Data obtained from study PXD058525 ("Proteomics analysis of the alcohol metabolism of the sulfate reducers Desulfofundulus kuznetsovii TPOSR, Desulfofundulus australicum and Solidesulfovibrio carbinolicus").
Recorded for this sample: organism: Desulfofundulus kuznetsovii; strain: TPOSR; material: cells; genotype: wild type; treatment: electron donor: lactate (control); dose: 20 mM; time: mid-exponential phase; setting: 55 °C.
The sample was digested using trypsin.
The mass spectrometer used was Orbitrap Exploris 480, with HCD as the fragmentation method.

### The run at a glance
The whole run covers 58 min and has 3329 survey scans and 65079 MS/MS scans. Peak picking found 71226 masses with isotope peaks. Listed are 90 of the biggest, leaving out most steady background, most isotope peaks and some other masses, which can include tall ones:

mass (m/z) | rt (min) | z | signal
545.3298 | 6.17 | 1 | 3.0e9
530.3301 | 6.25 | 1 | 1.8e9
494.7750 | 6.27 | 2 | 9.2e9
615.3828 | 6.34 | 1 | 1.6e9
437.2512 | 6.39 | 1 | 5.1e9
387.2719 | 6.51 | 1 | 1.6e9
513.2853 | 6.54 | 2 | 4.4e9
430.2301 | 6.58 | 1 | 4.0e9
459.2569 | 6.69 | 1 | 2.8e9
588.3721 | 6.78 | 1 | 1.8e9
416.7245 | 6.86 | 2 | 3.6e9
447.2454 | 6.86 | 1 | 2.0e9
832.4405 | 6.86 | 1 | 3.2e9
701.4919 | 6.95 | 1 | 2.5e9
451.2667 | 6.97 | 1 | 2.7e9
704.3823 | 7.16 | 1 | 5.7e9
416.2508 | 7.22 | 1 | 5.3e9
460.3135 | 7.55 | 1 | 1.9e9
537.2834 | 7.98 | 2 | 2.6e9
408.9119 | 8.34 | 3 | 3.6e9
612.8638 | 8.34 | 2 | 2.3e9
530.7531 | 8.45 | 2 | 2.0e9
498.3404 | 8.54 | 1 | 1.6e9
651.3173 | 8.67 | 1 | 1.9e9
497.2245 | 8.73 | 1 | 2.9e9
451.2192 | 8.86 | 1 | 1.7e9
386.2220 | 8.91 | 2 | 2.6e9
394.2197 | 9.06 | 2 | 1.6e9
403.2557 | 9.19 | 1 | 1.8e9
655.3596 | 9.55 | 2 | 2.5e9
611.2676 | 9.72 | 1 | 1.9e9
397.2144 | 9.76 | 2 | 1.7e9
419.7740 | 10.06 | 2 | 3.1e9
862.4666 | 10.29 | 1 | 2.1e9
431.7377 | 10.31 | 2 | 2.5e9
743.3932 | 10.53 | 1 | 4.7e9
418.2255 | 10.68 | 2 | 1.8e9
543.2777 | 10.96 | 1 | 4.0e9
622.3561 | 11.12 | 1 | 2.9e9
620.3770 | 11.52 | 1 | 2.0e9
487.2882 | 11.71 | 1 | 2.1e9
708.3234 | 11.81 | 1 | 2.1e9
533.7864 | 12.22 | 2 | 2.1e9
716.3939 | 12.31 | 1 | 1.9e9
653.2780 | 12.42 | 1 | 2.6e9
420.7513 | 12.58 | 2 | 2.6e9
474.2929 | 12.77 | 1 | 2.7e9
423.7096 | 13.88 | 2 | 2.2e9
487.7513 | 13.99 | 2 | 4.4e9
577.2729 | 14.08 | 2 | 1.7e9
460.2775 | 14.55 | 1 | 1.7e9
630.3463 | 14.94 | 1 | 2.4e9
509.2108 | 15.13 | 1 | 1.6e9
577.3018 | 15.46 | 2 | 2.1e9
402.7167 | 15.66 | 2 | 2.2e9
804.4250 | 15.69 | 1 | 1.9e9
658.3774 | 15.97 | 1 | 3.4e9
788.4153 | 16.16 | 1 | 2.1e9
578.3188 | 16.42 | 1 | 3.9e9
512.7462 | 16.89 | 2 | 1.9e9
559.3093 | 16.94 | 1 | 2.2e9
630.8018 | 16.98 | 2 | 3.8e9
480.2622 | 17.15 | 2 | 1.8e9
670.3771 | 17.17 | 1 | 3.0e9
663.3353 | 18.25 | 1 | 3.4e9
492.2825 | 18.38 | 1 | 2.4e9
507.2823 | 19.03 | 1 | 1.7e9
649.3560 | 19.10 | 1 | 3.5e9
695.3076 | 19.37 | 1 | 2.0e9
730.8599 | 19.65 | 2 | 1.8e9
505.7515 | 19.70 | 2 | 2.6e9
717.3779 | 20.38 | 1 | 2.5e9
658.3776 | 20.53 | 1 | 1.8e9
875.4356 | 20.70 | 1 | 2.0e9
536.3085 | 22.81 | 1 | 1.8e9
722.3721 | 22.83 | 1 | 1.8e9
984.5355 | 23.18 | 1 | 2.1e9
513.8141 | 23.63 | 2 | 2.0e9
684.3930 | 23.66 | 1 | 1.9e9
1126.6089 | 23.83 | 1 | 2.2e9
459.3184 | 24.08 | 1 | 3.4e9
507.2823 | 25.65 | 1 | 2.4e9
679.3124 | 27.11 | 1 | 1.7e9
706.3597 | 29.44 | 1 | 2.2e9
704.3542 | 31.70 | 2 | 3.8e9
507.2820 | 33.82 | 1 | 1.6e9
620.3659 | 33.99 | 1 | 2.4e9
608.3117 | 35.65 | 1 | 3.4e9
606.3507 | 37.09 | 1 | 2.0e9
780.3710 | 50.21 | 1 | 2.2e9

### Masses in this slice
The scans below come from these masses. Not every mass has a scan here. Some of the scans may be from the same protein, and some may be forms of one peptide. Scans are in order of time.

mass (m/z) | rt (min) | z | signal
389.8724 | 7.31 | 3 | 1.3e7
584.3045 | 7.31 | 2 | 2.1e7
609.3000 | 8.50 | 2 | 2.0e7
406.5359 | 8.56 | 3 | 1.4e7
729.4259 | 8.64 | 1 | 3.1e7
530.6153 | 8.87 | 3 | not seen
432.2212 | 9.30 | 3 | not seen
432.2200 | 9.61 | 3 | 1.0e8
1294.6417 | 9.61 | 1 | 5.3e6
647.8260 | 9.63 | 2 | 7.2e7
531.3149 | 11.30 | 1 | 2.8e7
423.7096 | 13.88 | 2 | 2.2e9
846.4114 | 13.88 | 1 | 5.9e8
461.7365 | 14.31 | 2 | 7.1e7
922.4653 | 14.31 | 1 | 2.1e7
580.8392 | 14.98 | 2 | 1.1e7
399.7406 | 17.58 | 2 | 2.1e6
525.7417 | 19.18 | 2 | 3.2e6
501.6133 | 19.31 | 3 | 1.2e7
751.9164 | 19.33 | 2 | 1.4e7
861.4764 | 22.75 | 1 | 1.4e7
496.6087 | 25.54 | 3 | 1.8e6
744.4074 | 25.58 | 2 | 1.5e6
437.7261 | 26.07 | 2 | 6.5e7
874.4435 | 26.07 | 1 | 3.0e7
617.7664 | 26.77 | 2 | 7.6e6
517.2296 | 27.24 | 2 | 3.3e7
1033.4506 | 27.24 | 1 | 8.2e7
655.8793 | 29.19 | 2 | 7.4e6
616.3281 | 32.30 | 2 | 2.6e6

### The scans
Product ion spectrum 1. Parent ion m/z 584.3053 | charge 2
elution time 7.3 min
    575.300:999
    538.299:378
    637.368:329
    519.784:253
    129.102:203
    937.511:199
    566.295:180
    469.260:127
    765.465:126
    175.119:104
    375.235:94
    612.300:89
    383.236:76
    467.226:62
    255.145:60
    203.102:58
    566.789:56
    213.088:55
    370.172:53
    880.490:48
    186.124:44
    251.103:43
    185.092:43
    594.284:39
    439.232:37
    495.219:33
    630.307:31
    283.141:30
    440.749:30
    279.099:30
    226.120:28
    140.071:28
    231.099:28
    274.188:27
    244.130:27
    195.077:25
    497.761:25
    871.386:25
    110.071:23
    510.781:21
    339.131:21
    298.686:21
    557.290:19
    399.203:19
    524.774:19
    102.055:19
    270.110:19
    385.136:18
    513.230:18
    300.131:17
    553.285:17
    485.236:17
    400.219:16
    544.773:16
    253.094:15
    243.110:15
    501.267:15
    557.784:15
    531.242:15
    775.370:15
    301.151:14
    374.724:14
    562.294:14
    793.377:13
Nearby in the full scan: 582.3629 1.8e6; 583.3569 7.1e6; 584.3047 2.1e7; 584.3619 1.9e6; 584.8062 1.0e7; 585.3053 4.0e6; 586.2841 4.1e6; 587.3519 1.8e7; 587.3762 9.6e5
Rank 1: ETGDKVYTVR
Probability: 99%
Competing matches: none in contention
Source protein: Dissimilatory sulfite reductase beta subunit (SAMN02745219_00873, A0A1M6DA33, Desulfofundulus thermosubterraneus)
Assigned peaks:
m/z 175.119: y1 +R
m/z 274.188: y2 +V
m/z 375.235: y3 +T
m/z 538.299: y4 +Y
m/z 637.368: y5 +V
m/z 765.465: y6 +K
m/z 383.236: y6++
m/z 880.490: y7 +D
m/z 440.749: y7++
m/z 937.511: y8 +G
m/z 469.260: y8++
m/z 519.784: y9++ +T
m/z 231.099: b2 +ET
m/z 531.242: b5 +GDK
m/z 630.307: b6 +V
m/z 793.377: b7 +Y
m/z 374.724: y6-NH3++
m/z 510.781: y9-H2O++
m/z 213.088: b2-H2O
m/z 270.110: b3-H2O
m/z 385.136: b4-H2O
m/z 513.230: b5-H2O
m/z 612.300: b6-H2O
m/z 775.370: b7-H2O
m/z 102.055: a1
m/z 203.102: a2
m/z 575.300: parent-H2O++
m/z 244.130: internal-DK
m/z 301.151: internal-GDK
m/z 400.219: internal-GDKV

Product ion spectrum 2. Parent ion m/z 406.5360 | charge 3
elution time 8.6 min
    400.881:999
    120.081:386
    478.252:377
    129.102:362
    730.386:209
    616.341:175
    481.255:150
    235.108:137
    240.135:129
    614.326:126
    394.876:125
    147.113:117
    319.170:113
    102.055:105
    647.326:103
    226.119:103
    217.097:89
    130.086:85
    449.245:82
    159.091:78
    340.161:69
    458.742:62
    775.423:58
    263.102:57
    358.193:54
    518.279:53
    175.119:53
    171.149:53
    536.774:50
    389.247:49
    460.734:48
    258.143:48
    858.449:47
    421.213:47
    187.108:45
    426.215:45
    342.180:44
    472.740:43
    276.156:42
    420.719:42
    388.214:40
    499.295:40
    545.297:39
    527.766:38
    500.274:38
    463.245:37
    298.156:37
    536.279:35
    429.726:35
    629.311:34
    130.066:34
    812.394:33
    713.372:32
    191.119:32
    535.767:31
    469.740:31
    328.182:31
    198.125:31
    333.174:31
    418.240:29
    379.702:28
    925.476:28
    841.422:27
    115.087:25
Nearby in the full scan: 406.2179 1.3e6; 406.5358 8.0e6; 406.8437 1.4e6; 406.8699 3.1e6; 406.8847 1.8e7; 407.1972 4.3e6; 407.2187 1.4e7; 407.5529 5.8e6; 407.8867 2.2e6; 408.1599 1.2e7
Rank 1: FDPQNPTKDR
Probability: 99%
Competing matches: none in contention
Source protein: a variant or close relative of Dissimilatory sulfite reductase beta subunit (SAMN02745219_00873, A0A1M6DA33, Desulfofundulus thermosubterraneus)
Assigned peaks:
m/z 175.119: y1 +R
m/z 418.240: y3 +KD
m/z 616.341: y5 +PT
m/z 730.386: y6 +N
m/z 858.449: y7 +Q
m/z 429.726: y7++
m/z 478.252: y8++ +P
m/z 319.170: y8+++
m/z 535.767: y9++ +D
m/z 263.102: b2 +FD
m/z 841.422: y7-NH3
m/z 420.719: y7-H2O++
m/z 421.213: y7-NH3++
m/z 469.740: y8-NH3++
m/z 235.108: a2
m/z 340.161: internal-PQN
m/z 120.081: immonium F

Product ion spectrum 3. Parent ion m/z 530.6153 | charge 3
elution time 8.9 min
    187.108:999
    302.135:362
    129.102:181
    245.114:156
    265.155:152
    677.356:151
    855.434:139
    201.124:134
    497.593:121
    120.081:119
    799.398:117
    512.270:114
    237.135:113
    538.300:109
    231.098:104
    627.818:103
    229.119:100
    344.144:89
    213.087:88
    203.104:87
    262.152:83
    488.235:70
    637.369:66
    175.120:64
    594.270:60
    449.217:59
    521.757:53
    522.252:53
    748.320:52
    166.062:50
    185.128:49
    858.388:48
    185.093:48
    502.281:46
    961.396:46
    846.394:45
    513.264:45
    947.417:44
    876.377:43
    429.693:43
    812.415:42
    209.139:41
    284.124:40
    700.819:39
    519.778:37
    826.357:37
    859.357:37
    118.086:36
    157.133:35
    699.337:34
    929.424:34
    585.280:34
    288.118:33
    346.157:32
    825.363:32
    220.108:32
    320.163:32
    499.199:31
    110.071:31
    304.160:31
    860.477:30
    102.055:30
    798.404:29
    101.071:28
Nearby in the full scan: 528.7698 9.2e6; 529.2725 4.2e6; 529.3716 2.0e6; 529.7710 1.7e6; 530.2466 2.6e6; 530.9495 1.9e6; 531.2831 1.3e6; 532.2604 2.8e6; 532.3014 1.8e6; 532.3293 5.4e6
Relative to scan 1, this peptide measures about 422.23 Da heavier. The peaks in common include scan 1's y1, y4, y5 and y9++.
Rank 1: VHVSETGDKVYTVR
Probability: 90%
Competing matches: none in contention
Source protein: Dissimilatory sulfite reductase beta subunit (SAMN02745219_00873, A0A1M6DA33, Desulfofundulus thermosubterraneus)
Assigned peaks:
m/z 175.120: y1 +R
m/z 538.300: y4 +YTV
m/z 637.369: y5 +V
m/z 519.778: y9++
m/z 627.818: y11++ +SE
m/z 677.356: y12++ +V
m/z 497.593: y13+++ +H
m/z 237.135: b2 +VH
m/z 825.363: b8
m/z 209.139: a2
m/z 102.055: immonium E
m/z 110.071: immonium H

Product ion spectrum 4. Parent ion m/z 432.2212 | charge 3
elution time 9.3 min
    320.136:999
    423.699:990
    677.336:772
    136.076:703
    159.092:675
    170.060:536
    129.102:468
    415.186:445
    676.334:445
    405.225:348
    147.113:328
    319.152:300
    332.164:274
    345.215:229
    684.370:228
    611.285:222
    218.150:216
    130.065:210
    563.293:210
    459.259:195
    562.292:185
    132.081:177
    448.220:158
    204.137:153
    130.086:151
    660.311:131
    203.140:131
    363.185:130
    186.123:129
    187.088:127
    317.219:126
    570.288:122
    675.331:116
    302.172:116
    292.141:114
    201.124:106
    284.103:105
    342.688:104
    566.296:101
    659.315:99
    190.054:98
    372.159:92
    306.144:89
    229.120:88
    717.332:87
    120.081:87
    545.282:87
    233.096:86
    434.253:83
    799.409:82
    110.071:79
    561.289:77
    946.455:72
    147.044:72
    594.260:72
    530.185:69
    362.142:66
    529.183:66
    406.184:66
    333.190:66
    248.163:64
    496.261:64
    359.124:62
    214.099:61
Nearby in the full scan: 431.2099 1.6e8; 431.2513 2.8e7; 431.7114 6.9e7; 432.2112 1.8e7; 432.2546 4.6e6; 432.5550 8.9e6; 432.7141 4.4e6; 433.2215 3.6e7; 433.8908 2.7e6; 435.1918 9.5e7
Rank 1: FGKYDPQNPTK
Probability: 99%
Competing matches: none in contention
Source protein: Dissimilatory sulfite reductase beta subunit (SAMN02745219_00873, A0A1M6DA33, Desulfofundulus thermosubterraneus)
Assigned peaks:
m/z 147.113: y1 +K
m/z 248.163: y2 +T
m/z 345.215: y3 +P
m/z 459.259: y4 +N
m/z 684.370: y6 +PQ
m/z 342.688: y6++
m/z 799.409: y7 +D
m/z 333.190: b3 +FGK
m/z 496.261: b4 +Y
m/z 611.285: b5 +D
m/z 306.144: b5++
m/z 129.102: y1-H2O
m/z 130.086: y1-NH3
m/z 570.288: y5-NH3
m/z 187.088: b2-H2O
m/z 594.260: b5-NH3
m/z 120.081: immonium F
m/z 136.076: immonium Y

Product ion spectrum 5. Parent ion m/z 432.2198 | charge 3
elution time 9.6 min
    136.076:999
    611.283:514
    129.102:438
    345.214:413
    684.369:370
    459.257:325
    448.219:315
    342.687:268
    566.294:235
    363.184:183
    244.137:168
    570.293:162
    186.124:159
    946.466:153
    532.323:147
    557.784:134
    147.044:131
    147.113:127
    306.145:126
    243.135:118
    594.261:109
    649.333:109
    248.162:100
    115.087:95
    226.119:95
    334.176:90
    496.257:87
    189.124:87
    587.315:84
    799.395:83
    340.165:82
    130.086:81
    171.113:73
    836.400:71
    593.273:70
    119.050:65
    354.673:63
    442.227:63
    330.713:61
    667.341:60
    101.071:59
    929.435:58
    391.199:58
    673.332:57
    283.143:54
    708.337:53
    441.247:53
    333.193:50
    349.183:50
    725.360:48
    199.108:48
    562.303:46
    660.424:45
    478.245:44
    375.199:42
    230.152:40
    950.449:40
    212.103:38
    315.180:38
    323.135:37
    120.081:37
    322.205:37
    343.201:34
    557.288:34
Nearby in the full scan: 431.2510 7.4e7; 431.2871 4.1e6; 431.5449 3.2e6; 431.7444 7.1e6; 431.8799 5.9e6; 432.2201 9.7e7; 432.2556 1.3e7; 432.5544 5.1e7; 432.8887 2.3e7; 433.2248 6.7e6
The same precursor as scan 4 and at about the same time. Recurring here: that scan's b5++, y1, y2, y3, y4, y6, y6++ and y7.
Rank 1: FGKYDPQNPTK
Probability: 99%
Competing matches: none in contention
Source protein: Dissimilatory sulfite reductase beta subunit (SAMN02745219_00873, A0A1M6DA33, Desulfofundulus thermosubterraneus)
Assigned peaks:
m/z 147.113: y1 +K
m/z 248.162: y2 +T
m/z 345.214: y3 +P
m/z 459.257: y4 +N
m/z 587.315: y5 +Q
m/z 684.369: y6 +P
m/z 342.687: y6++
m/z 799.395: y7 +D
m/z 333.193: b3 +FGK
m/z 496.257: b4 +Y
m/z 611.283: b5 +D
m/z 306.145: b5++
m/z 708.337: b6 +P
m/z 354.673: b6++
m/z 836.400: b7 +Q
m/z 950.449: b8 +N
m/z 129.102: y1-H2O
m/z 130.086: y1-NH3
m/z 230.152: y2-H2O
m/z 441.247: y4-H2O
m/z 442.227: y4-NH3
m/z 570.293: y5-NH3
m/z 667.341: y6-NH3
m/z 334.176: y6-NH3++
m/z 391.199: y7-H2O++
m/z 315.180: b3-H2O
m/z 478.245: b4-H2O
m/z 593.273: b5-H2O
m/z 594.261: b5-NH3
m/z 171.113: internal-PT-CO
m/z 186.124: internal-GK
m/z 199.108: internal-PT
m/z 212.103: internal-NP
m/z 226.119: internal-PQ
m/z 340.165: internal-PQN
m/z 101.071: immonium Q
m/z 120.081: immonium F
m/z 136.076: immonium Y

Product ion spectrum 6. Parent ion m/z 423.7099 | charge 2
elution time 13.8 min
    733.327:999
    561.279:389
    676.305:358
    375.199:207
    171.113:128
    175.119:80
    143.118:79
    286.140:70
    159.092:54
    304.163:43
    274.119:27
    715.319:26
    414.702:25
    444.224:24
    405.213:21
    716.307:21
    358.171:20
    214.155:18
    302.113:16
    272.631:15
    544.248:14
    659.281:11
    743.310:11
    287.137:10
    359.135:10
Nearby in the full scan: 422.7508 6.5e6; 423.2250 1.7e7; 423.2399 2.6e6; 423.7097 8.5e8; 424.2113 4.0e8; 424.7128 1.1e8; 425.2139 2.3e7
Rank 1: LGDWAER
Probability: 99%
Competing matches: none in contention
Source protein: Dissimilatory sulfite reductase beta subunit (SAMN02745219_00873, A0A1M6DA33, Desulfofundulus thermosubterraneus)
Assigned peaks:
m/z 175.119: y1 +R
m/z 304.163: y2 +E
m/z 375.199: y3 +A
m/z 561.279: y4 +W
m/z 676.305: y5 +D
m/z 733.327: y6 +G
m/z 171.113: b2 +LG
m/z 286.140: b3 +D
m/z 287.137: y2-NH3
m/z 358.171: y3-NH3
m/z 544.248: y4-NH3
m/z 272.631: y4-NH3++
m/z 659.281: y5-NH3
m/z 715.319: y6-H2O
m/z 716.307: y6-NH3
m/z 143.118: a2
m/z 414.702: parent-H2O++
m/z 274.119: internal-DW-CO
m/z 302.113: internal-DW
m/z 359.135: internal-GDW
m/z 159.092: immonium W

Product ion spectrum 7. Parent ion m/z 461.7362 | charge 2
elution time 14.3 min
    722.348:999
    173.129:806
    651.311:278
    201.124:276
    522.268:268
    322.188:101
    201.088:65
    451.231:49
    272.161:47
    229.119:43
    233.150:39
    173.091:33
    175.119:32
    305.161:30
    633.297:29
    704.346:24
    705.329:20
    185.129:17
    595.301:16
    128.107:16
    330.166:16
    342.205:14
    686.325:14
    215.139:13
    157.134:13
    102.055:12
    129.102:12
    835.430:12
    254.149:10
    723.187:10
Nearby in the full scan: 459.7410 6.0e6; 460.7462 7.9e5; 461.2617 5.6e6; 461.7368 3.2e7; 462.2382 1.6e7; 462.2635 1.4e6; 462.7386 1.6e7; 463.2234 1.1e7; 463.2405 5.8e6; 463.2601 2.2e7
Rank 1: SLAEAEFR
Probability: 98%
Competing matches: none in contention
Source protein: Regulatory protein, gntR family (SAMN02745219_02865, A0A1M6KF79, Desulfofundulus thermosubterraneus)
Assigned peaks:
m/z 175.119: y1 +R
m/z 322.188: y2 +F
m/z 451.231: y3 +E
m/z 522.268: y4 +A
m/z 651.311: y5 +E
m/z 722.348: y6 +A
m/z 835.430: y7 +L
m/z 201.124: b2 +SL
m/z 272.161: b3 +A
m/z 305.161: y2-NH3
m/z 633.297: y5-H2O
m/z 254.149: b3-H2O
m/z 173.129: a2
m/z 157.134: internal-LA-CO
m/z 173.091: internal-AE-CO
m/z 185.129: internal-LA
m/z 201.088: internal-AE
m/z 102.055: immonium E

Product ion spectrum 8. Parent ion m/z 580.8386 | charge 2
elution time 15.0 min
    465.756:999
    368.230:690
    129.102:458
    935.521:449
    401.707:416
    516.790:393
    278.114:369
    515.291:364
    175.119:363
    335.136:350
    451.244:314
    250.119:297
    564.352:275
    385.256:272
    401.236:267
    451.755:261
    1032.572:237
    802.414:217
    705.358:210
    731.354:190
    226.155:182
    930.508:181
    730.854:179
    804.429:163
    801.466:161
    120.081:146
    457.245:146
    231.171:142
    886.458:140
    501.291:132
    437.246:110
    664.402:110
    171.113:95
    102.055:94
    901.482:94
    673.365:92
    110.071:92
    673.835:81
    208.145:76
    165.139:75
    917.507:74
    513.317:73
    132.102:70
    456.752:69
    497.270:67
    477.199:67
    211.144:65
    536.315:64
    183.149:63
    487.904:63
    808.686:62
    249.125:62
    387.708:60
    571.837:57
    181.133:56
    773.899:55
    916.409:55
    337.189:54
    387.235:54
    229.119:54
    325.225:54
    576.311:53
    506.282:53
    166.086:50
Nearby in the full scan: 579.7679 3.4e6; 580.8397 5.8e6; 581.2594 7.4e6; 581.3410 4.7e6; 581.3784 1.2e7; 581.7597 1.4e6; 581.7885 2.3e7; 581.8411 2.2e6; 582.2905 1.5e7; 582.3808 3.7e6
Rank 1: KPPIIDHEVI
Probability: 99%
Competing matches: none in contention
Source protein: Dissimilatory sulfite reductase beta subunit (SAMN02745219_00873, A0A1M6DA33, Desulfofundulus thermosubterraneus)
Assigned peaks:
m/z 132.102: y1 +I
m/z 231.171: y2 +V
m/z 497.270: y4 +HE
m/z 935.521: y8
m/z 1032.572: y9 +P
m/z 516.790: y9++
m/z 226.155: b2 +KP
m/z 664.402: b6
m/z 801.466: b7 +H
m/z 401.236: b7++
m/z 930.508: b8 +E
m/z 465.756: b8++
m/z 515.291: b9++ +V
m/z 917.507: y8-H2O
m/z 208.145: b2-H2O
m/z 456.752: b8-H2O++
m/z 457.245: b8-NH3++
m/z 506.282: b9-H2O++
m/z 571.837: parent-H2O++
m/z 576.311: internal-PIIDH
m/z 673.365: internal-PPIIDH
m/z 705.358: internal-PIIDHE
m/z 102.055: immonium E
m/z 110.071: immonium H

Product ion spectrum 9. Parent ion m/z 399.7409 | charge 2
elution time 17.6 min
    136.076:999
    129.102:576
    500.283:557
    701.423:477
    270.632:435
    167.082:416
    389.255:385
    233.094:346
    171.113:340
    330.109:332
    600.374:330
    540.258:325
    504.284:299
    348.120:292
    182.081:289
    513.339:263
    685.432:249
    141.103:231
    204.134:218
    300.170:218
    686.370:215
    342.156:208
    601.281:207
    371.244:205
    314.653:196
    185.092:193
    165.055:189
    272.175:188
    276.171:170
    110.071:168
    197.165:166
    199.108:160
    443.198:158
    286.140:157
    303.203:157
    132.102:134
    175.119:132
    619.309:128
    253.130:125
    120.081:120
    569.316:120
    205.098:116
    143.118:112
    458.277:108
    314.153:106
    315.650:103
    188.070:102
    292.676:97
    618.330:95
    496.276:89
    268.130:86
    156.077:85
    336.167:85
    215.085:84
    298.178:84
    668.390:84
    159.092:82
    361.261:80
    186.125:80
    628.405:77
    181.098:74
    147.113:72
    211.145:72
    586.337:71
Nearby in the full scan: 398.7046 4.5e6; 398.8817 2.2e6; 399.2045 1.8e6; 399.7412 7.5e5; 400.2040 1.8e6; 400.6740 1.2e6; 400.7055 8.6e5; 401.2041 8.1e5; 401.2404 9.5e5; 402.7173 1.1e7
Rank 1: PTSPLVGK
Probability: 99%
Competing matches: none in contention
Source protein: Regulatory protein, gntR family (SAMN02745219_02865, A0A1M6KF79, Desulfofundulus thermosubterraneus)
Assigned peaks:
m/z 147.113: y1 +K
m/z 204.134: y2 +G
m/z 303.203: y3 +V
m/z 513.339: y5 +PL
m/z 600.374: y6 +S
m/z 701.423: y7 +T
m/z 199.108: b2 +PT
m/z 286.140: b3 +S
m/z 496.276: b5 +PL
m/z 129.102: y1-H2O
m/z 186.125: y2-H2O
m/z 181.098: b2-H2O
m/z 268.130: b3-H2O
m/z 171.113: a2

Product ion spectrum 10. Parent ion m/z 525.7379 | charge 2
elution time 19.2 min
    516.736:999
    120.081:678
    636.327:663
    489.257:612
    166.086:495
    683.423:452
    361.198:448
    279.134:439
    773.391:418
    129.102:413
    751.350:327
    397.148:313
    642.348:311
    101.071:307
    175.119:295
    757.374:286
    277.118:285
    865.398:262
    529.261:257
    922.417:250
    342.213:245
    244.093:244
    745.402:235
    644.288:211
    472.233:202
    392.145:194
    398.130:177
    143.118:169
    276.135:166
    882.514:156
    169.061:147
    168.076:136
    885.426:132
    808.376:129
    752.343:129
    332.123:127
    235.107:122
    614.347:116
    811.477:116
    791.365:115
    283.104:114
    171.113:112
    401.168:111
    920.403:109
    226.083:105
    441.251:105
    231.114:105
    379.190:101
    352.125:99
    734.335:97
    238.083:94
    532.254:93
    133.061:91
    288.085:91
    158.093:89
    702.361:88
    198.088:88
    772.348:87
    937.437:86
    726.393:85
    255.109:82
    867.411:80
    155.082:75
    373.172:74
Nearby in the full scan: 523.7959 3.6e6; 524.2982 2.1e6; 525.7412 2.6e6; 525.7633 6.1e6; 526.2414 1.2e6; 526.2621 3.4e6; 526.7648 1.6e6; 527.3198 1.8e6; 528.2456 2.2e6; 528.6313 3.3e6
Rank 1: QGGGDFQWR
Probability: 90%
Competing matches: none in contention
Source protein: Uncharacterized protein (SAMN02745219_02172, A0A1M6I0Q8, Desulfofundulus thermosubterraneus)
Assigned peaks:
m/z 175.119: y1 +R
m/z 361.198: y2 +W
m/z 489.257: y3 +Q
m/z 636.327: y4 +F
m/z 751.350: y5 +D
m/z 808.376: y6 +G
m/z 865.398: y7 +G
m/z 922.417: y8 +G
m/z 472.233: y3-NH3
m/z 168.076: b2-H2O
m/z 169.061: b2-NH3
m/z 226.083: b3-NH3
m/z 283.104: b4-NH3
m/z 397.148: b5-H2O
m/z 398.130: b5-NH3
m/z 101.071: a1
m/z 158.093: a2
m/z 516.736: parent-H2O++
m/z 276.135: internal-FQ
m/z 120.081: immonium F

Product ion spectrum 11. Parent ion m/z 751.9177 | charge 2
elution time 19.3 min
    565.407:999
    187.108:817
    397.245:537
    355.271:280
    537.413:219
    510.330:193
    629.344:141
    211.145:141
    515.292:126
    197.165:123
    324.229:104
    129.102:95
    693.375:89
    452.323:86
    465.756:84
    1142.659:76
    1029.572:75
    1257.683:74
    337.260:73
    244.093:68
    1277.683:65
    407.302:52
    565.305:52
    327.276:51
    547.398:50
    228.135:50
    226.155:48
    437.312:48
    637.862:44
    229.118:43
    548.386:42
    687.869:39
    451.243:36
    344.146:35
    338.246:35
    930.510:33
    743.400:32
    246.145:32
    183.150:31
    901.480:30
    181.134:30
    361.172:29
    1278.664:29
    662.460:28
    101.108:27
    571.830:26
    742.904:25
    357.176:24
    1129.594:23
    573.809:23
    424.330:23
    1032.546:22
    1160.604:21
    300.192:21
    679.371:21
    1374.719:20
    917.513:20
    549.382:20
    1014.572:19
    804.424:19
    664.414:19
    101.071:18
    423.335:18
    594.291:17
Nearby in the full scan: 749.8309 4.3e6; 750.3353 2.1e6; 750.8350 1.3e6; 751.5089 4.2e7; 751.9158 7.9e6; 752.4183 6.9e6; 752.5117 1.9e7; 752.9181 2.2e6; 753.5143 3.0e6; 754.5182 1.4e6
Compared with scan 8, the neutral mass is about 342.16 Da heavier. The peaks in common include that scan's b2, b8, b8++ and b9++. Shifted by that mass, divided by the ion's charge: that scan's y8 to 1277.683 (y11 here), y9 to 1374.719 (y12 here), y9++ to 687.869 (y12++ here).
Rank 1: KPPIIDHEVIDQV
Probability: 99%
Competing matches: none in contention
Source protein: Dissimilatory sulfite reductase beta subunit (SAMN02745219_00873, A0A1M6DA33, Desulfofundulus thermosubterraneus)
Assigned peaks:
m/z 246.145: y2 +QV
m/z 361.172: y3 +D
m/z 1277.683: y11
m/z 1374.719: y12 +P
m/z 687.869: y12++
m/z 226.155: b2 +KP
m/z 549.382: b5 +PII
m/z 930.510: b8 +DHE
m/z 465.756: b8++
m/z 1029.572: b9 +V
m/z 515.292: b9++
m/z 1142.659: b10 +I
m/z 571.830: b10++
m/z 1257.683: b11 +D
m/z 629.344: b11++
m/z 693.375: b12++ +Q
m/z 228.135: y2-H2O
m/z 229.118: y2-NH3
m/z 344.146: y3-NH3
m/z 101.108: a1
m/z 742.904: parent-H2O++
m/z 743.400: parent-NH3++
m/z 324.229: internal-PII
m/z 357.176: internal-IDQ
m/z 101.071: immonium Q

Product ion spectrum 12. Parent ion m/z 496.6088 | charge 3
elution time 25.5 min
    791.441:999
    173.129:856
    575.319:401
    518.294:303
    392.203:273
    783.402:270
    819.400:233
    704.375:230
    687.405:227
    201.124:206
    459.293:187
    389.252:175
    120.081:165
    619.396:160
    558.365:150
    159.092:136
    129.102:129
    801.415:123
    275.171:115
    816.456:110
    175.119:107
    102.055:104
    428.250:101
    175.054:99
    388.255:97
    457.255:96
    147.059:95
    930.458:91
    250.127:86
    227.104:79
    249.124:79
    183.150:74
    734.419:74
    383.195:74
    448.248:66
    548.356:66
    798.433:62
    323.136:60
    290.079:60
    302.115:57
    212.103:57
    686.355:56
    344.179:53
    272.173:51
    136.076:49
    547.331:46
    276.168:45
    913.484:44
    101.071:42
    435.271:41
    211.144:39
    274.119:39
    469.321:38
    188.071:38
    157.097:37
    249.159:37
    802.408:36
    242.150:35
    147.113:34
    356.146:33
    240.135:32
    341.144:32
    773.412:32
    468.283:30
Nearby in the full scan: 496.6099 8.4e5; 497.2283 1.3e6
Rank 1: KLADFPEEVALGAK
Probability: 99%
Competing matches: none in contention
Source protein: Arginine--tRNA ligase (argS, A0A1M6KBN1, Desulfofundulus thermosubterraneus)
Assigned peaks:
m/z 147.113: y1 +K
m/z 275.171: y3 +GA
m/z 388.255: y4 +L
m/z 459.293: y5 +A
m/z 558.365: y6 +V
m/z 687.405: y7 +E
m/z 457.255: y9++ +PE
m/z 428.250: b4
m/z 575.319: b5 +F
m/z 801.415: b7 +PE
m/z 930.458: b8 +E
m/z 129.102: y1-H2O
m/z 201.124: y2-NH3
m/z 798.433: y8-H2O
m/z 448.248: y9-H2O++
m/z 783.402: b7-H2O
m/z 392.203: b7-H2O++
m/z 242.150: internal-ALG
m/z 356.146: internal-PEE
m/z 102.055: immonium E
m/z 120.081: immonium F

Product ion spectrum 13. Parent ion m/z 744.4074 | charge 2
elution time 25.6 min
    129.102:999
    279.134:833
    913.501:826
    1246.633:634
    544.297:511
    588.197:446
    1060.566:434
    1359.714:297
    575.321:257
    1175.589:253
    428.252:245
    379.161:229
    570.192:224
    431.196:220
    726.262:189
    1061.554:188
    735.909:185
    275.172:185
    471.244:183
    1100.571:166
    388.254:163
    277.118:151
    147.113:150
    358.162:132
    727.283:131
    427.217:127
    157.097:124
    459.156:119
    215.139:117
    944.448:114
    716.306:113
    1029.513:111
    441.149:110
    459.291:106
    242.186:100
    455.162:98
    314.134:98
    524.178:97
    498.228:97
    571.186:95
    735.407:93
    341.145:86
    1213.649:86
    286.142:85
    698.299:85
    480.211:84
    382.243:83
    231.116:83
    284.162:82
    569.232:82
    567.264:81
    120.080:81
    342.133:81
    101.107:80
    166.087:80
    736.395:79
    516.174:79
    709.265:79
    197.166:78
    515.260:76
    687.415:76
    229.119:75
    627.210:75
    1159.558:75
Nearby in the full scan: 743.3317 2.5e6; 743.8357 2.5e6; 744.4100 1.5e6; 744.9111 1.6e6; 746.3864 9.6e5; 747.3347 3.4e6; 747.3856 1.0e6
Same neutral mass as scan 12, at another charge and at about the same time. Recurring here: that scan's b4, b5, y1, y3, y4, y5 and y7.
Rank 1: KLADFPEEVALGAK
Probability: 99%
Competing matches: none in contention
Source protein: Arginine--tRNA ligase (argS, A0A1M6KBN1, Desulfofundulus thermosubterraneus)
Assigned peaks:
m/z 147.113: y1 +K
m/z 275.172: y3 +GA
m/z 388.254: y4 +L
m/z 459.291: y5 +A
m/z 687.415: y7 +EV
m/z 913.501: y9 +PE
m/z 1060.566: y10 +F
m/z 1175.589: y11 +D
m/z 1246.633: y12 +A
m/z 1359.714: y13 +L
m/z 242.186: b2 +KL
m/z 428.252: b4 +AD
m/z 575.321: b5 +F
m/z 1029.513: b9
m/z 515.260: b9++
m/z 1100.571: b10 +A
m/z 1213.649: b11 +L
m/z 129.102: y1-H2O
m/z 101.107: a1
m/z 735.407: parent-H2O++
m/z 735.909: parent-NH3++
m/z 358.162: internal-EEV
m/z 431.196: internal-ADFP
m/z 120.080: immonium F

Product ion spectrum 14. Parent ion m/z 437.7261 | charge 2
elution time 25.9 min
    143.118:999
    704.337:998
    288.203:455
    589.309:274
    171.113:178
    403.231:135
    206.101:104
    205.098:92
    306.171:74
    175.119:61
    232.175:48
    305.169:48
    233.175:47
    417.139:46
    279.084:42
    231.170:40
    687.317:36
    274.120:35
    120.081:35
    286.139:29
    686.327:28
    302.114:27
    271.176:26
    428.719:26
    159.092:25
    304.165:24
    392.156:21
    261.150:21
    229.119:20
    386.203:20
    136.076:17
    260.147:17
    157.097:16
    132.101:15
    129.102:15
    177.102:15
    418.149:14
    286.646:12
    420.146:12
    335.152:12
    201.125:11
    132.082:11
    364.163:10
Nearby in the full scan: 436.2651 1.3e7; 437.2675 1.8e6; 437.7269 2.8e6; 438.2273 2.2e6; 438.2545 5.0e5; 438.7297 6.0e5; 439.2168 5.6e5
Rank 1: LGDWVER
Probability: 90%
Competing matches: none in contention
Source protein: a variant or close relative of Dissimilatory sulfite reductase beta subunit (SAMN02745219_00873, A0A1M6DA33, Desulfofundulus thermosubterraneus)
Assigned peaks:
m/z 175.119: y1 +R
m/z 304.165: y2 +E
m/z 403.231: y3 +V
m/z 589.309: y4 +W
m/z 704.337: y5 +D
m/z 171.113: b2 +LG
m/z 286.139: b3 +D
m/z 386.203: y3-NH3
m/z 286.646: y4-NH3++
m/z 686.327: y5-H2O
m/z 143.118: a2
m/z 428.719: parent-H2O++
m/z 201.125: internal-VE-CO
m/z 229.119: internal-VE
m/z 274.120: internal-DW-CO
m/z 302.114: internal-DW
m/z 159.092: immonium W

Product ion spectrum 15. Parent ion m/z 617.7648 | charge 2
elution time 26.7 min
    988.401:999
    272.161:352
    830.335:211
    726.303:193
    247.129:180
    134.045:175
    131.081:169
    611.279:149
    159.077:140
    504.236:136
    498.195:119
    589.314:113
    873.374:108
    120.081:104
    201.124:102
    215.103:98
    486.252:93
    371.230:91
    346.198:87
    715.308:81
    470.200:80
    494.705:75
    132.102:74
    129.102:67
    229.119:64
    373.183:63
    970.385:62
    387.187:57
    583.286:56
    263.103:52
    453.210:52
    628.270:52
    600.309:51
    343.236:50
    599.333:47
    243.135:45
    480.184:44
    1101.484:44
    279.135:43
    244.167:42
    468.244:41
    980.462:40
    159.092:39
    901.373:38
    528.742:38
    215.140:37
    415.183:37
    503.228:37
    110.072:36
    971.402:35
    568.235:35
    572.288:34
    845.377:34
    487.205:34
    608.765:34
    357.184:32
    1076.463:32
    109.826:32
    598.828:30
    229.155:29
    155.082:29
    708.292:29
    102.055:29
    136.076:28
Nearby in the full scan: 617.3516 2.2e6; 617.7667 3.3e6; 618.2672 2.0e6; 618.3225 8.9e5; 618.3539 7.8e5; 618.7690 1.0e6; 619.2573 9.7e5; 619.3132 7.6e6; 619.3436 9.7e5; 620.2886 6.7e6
Rank 1: SADSHLDFDLD
Probability: 99%
Competing matches: none in contention
Source protein: Arginine--tRNA ligase (argS, A0A1M6KBN1, Desulfofundulus thermosubterraneus)
Assigned peaks:
m/z 134.045: y1 +D
m/z 247.129: y2 +L
m/z 1076.463: y9
m/z 159.077: b2 +SA
m/z 498.195: b5 +DSH
m/z 611.279: b6 +L
m/z 726.303: b7 +D
m/z 873.374: b8 +F
m/z 988.401: b9 +D
m/z 494.705: b9++
m/z 1101.484: b10 +L
m/z 229.119: y2-H2O
m/z 480.184: b5-H2O
m/z 708.292: b7-H2O
m/z 970.385: b9-H2O
m/z 131.081: a2
m/z 470.200: a5
m/z 583.286: a6
m/z 845.377: a8
m/z 608.765: parent-H2O++
m/z 263.103: internal-DF
m/z 453.210: internal-DSHL
m/z 110.072: immonium H
m/z 120.081: immonium F

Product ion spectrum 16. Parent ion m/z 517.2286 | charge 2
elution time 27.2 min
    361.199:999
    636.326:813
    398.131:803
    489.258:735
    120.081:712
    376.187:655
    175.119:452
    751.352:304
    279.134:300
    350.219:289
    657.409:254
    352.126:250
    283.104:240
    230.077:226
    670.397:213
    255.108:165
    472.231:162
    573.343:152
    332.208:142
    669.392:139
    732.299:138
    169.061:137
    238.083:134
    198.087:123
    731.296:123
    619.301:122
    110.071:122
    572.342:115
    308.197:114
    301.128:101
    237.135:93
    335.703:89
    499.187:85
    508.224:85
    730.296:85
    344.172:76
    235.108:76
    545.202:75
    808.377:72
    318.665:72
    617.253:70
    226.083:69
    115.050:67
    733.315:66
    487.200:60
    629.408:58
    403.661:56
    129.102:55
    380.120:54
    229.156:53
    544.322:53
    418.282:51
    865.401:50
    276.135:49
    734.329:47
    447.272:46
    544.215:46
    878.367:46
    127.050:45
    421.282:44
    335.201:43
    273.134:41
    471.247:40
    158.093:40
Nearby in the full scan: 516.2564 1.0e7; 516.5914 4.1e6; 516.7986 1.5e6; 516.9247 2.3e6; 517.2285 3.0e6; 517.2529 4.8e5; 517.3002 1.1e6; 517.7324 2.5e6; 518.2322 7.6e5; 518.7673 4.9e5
Compared with scan 10, this peptide measures about 17.02 Da lighter. The peaks in common include scan 10's y1, y2, y3, y4, y5, y6 and y7.
Rank 1: [Gln->pyro-Glu]-QGGGDFQWR
Probability: 99%
Competing matches: none in contention
Source protein: Uncharacterized protein (SAMN02745219_02172, A0A1M6I0Q8, Desulfofundulus thermosubterraneus)
Assigned peaks:
m/z 175.119: y1 +R
m/z 361.199: y2 +W
m/z 489.258: y3 +Q
m/z 636.326: y4 +F
m/z 318.665: y4++
m/z 751.352: y5 +D
m/z 808.377: y6 +G
m/z 865.401: y7 +G
m/z 169.061: b2 +[Gln->pyro-Glu]-QG
m/z 226.083: b3 +G
m/z 283.104: b4 +G
m/z 398.131: b5 +D
m/z 545.202: b6 +F
m/z 158.093: y1-NH3
m/z 344.172: y2-NH3
m/z 471.247: y3-H2O
m/z 472.231: y3-NH3
m/z 619.301: y4-NH3
m/z 734.329: y5-NH3
m/z 380.120: b5-H2O
m/z 198.087: a3
m/z 255.108: a4
m/z 508.224: parent-H2O++
m/z 115.050: internal-GG
m/z 230.077: internal-GGD
m/z 276.135: internal-FQ
m/z 120.081: immonium F

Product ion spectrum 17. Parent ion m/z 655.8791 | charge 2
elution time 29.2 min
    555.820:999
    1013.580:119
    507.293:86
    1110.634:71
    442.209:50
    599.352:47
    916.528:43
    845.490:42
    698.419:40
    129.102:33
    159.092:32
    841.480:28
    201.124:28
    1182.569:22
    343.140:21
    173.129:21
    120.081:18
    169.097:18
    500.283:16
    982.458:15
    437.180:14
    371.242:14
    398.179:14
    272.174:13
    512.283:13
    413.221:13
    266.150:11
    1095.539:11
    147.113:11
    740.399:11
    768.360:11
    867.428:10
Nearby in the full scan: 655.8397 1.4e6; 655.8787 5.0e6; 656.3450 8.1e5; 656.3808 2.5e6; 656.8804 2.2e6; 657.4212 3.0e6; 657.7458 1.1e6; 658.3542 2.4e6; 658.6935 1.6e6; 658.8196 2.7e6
Rank 1: VTPPAFVVEVPR
Probability: 99%
Competing matches: none in contention
Source protein: Arginine--tRNA ligase (argS, A0A1M6KBN1, Desulfofundulus thermosubterraneus)
Assigned peaks:
m/z 272.174: y2 +PR
m/z 371.242: y3 +V
m/z 500.283: y4 +E
m/z 599.352: y5 +V
m/z 698.419: y6 +V
m/z 845.490: y7 +F
m/z 916.528: y8 +A
m/z 1013.580: y9 +P
m/z 507.293: y9++
m/z 1110.634: y10 +P
m/z 555.820: y10++
m/z 201.124: b2 +VT
m/z 173.129: a2
m/z 169.097: internal-PA
m/z 266.150: internal-PPA
m/z 413.221: internal-PPAF
m/z 120.081: immonium F

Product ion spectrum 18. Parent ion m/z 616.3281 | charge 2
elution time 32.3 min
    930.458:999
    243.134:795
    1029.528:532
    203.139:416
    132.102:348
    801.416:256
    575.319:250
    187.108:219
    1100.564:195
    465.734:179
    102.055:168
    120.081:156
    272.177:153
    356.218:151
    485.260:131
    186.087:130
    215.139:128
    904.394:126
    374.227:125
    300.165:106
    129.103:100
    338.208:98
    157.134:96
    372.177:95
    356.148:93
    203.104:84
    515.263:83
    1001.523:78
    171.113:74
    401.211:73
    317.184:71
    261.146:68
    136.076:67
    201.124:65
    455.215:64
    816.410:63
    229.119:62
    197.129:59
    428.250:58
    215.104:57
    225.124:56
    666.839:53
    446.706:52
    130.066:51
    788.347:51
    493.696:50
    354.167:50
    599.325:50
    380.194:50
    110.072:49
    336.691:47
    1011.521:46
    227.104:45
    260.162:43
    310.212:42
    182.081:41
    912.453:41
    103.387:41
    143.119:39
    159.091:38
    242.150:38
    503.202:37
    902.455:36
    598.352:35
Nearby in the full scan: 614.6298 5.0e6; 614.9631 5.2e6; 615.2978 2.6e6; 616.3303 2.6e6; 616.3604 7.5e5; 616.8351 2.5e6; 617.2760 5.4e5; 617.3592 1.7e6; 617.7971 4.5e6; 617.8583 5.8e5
Compared with scan 13, this peptide measures about 256.16 Da lighter. Recurring here: scan 13's b4, b5, b9, b9++ and b10. Shifted by that mass: that scan's y5 to 203.139 (y2 here).
Rank 1: KLADFPEEVAL
Probability: 90%
Competing matches: none in contention
Source protein: Arginine--tRNA ligase (argS, A0A1M6KBN1, Desulfofundulus thermosubterraneus)
Assigned peaks:
m/z 132.102: y1 +L
m/z 203.139: y2 +A
m/z 428.250: b4
m/z 575.319: b5 +F
m/z 336.691: b6++ +P
m/z 801.416: b7 +E
m/z 401.211: b7++
m/z 930.458: b8 +E
m/z 465.734: b8++
m/z 1029.528: b9 +V
m/z 515.263: b9++
m/z 1100.564: b10 +A
m/z 912.453: b8-H2O
m/z 1011.521: b9-H2O
m/z 143.119: internal-VA-CO
m/z 171.113: internal-VA
m/z 201.124: internal-EV-CO
m/z 227.104: internal-PE
m/z 229.119: internal-EV
m/z 356.148: internal-PEE
m/z 455.215: internal-PEEV
m/z 102.055: immonium E
m/z 120.081: immonium F

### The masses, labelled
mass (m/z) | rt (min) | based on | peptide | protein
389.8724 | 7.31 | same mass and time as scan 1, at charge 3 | ETGDKVYTVR | Dissimilatory sulfite reductase beta subunit (A0A1M6DA33)
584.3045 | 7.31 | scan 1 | ETGDKVYTVR | Dissimilatory sulfite reductase beta subunit (A0A1M6DA33)
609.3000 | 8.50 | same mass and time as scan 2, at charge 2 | FDPQNPTKDR | a variant or close relative of Dissimilatory sulfite reductase beta subunit (A0A1M6DA33)
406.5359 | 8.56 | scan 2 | FDPQNPTKDR | a variant or close relative of Dissimilatory sulfite reductase beta subunit (A0A1M6DA33)
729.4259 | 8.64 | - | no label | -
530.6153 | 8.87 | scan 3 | VHVSETGDKVYTVR | Dissimilatory sulfite reductase beta subunit (A0A1M6DA33)
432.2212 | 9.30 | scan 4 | FGKYDPQNPTK | Dissimilatory sulfite reductase beta subunit (A0A1M6DA33)
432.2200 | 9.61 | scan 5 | FGKYDPQNPTK | Dissimilatory sulfite reductase beta subunit (A0A1M6DA33)
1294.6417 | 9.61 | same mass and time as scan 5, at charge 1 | FGKYDPQNPTK | Dissimilatory sulfite reductase beta subunit (A0A1M6DA33)
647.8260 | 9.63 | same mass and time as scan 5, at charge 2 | FGKYDPQNPTK | Dissimilatory sulfite reductase beta subunit (A0A1M6DA33)
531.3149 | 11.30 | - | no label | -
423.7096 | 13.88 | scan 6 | LGDWAER | Dissimilatory sulfite reductase beta subunit (A0A1M6DA33)
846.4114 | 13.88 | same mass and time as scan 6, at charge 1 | LGDWAER | Dissimilatory sulfite reductase beta subunit (A0A1M6DA33)
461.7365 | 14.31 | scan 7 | SLAEAEFR | Regulatory protein, gntR family (A0A1M6KF79)
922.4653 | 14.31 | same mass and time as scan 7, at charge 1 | SLAEAEFR | Regulatory protein, gntR family (A0A1M6KF79)
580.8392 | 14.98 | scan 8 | KPPIIDHEVI | Dissimilatory sulfite reductase beta subunit (A0A1M6DA33)
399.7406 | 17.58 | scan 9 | PTSPLVGK | Regulatory protein, gntR family (A0A1M6KF79)
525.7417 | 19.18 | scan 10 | QGGGDFQWR | Uncharacterized protein (A0A1M6I0Q8)
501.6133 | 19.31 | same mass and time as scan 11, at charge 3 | KPPIIDHEVIDQV | Dissimilatory sulfite reductase beta subunit (A0A1M6DA33)
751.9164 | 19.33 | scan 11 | KPPIIDHEVIDQV | Dissimilatory sulfite reductase beta subunit (A0A1M6DA33)
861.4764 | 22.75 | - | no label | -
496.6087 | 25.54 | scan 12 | KLADFPEEVALGAK | argS
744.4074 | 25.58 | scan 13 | KLADFPEEVALGAK | argS
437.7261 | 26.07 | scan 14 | LGDWVER | a variant or close relative of Dissimilatory sulfite reductase beta subunit (A0A1M6DA33)
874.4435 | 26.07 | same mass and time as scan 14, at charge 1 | LGDWVER | a variant or close relative of Dissimilatory sulfite reductase beta subunit (A0A1M6DA33)
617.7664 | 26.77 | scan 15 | SADSHLDFDLD | argS
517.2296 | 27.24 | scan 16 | [Gln->pyro-Glu]-QGGGDFQWR | Uncharacterized protein (A0A1M6I0Q8)
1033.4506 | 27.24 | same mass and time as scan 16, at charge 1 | [Gln->pyro-Glu]-QGGGDFQWR | Uncharacterized protein (A0A1M6I0Q8)
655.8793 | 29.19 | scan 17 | VTPPAFVVEVPR | argS
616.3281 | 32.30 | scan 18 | KLADFPEEVAL | argS

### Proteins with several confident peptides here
- Scans 1, 2, 3, 4, 5, 6, 8, 11 and 14: 8 peptides of Dissimilatory sulfite reductase beta subunit (SAMN02745219_00873, A0A1M6DA33, Desulfofundulus thermosubterraneus) or of its close relatives.
- Scans 7 and 9: 2 peptides of Regulatory protein, gntR family (SAMN02745219_02865, A0A1M6KF79, Desulfofundulus thermosubterraneus). These scans cover residues 142-157 of its 212 residues.
- Scans 12, 13, 15, 17 and 18: 4 peptides of Arginine--tRNA ligase (argS, A0A1M6KBN1, Desulfofundulus thermosubterraneus). These scans cover residues 32-43, 417-427 and 481-494 of its 558 residues.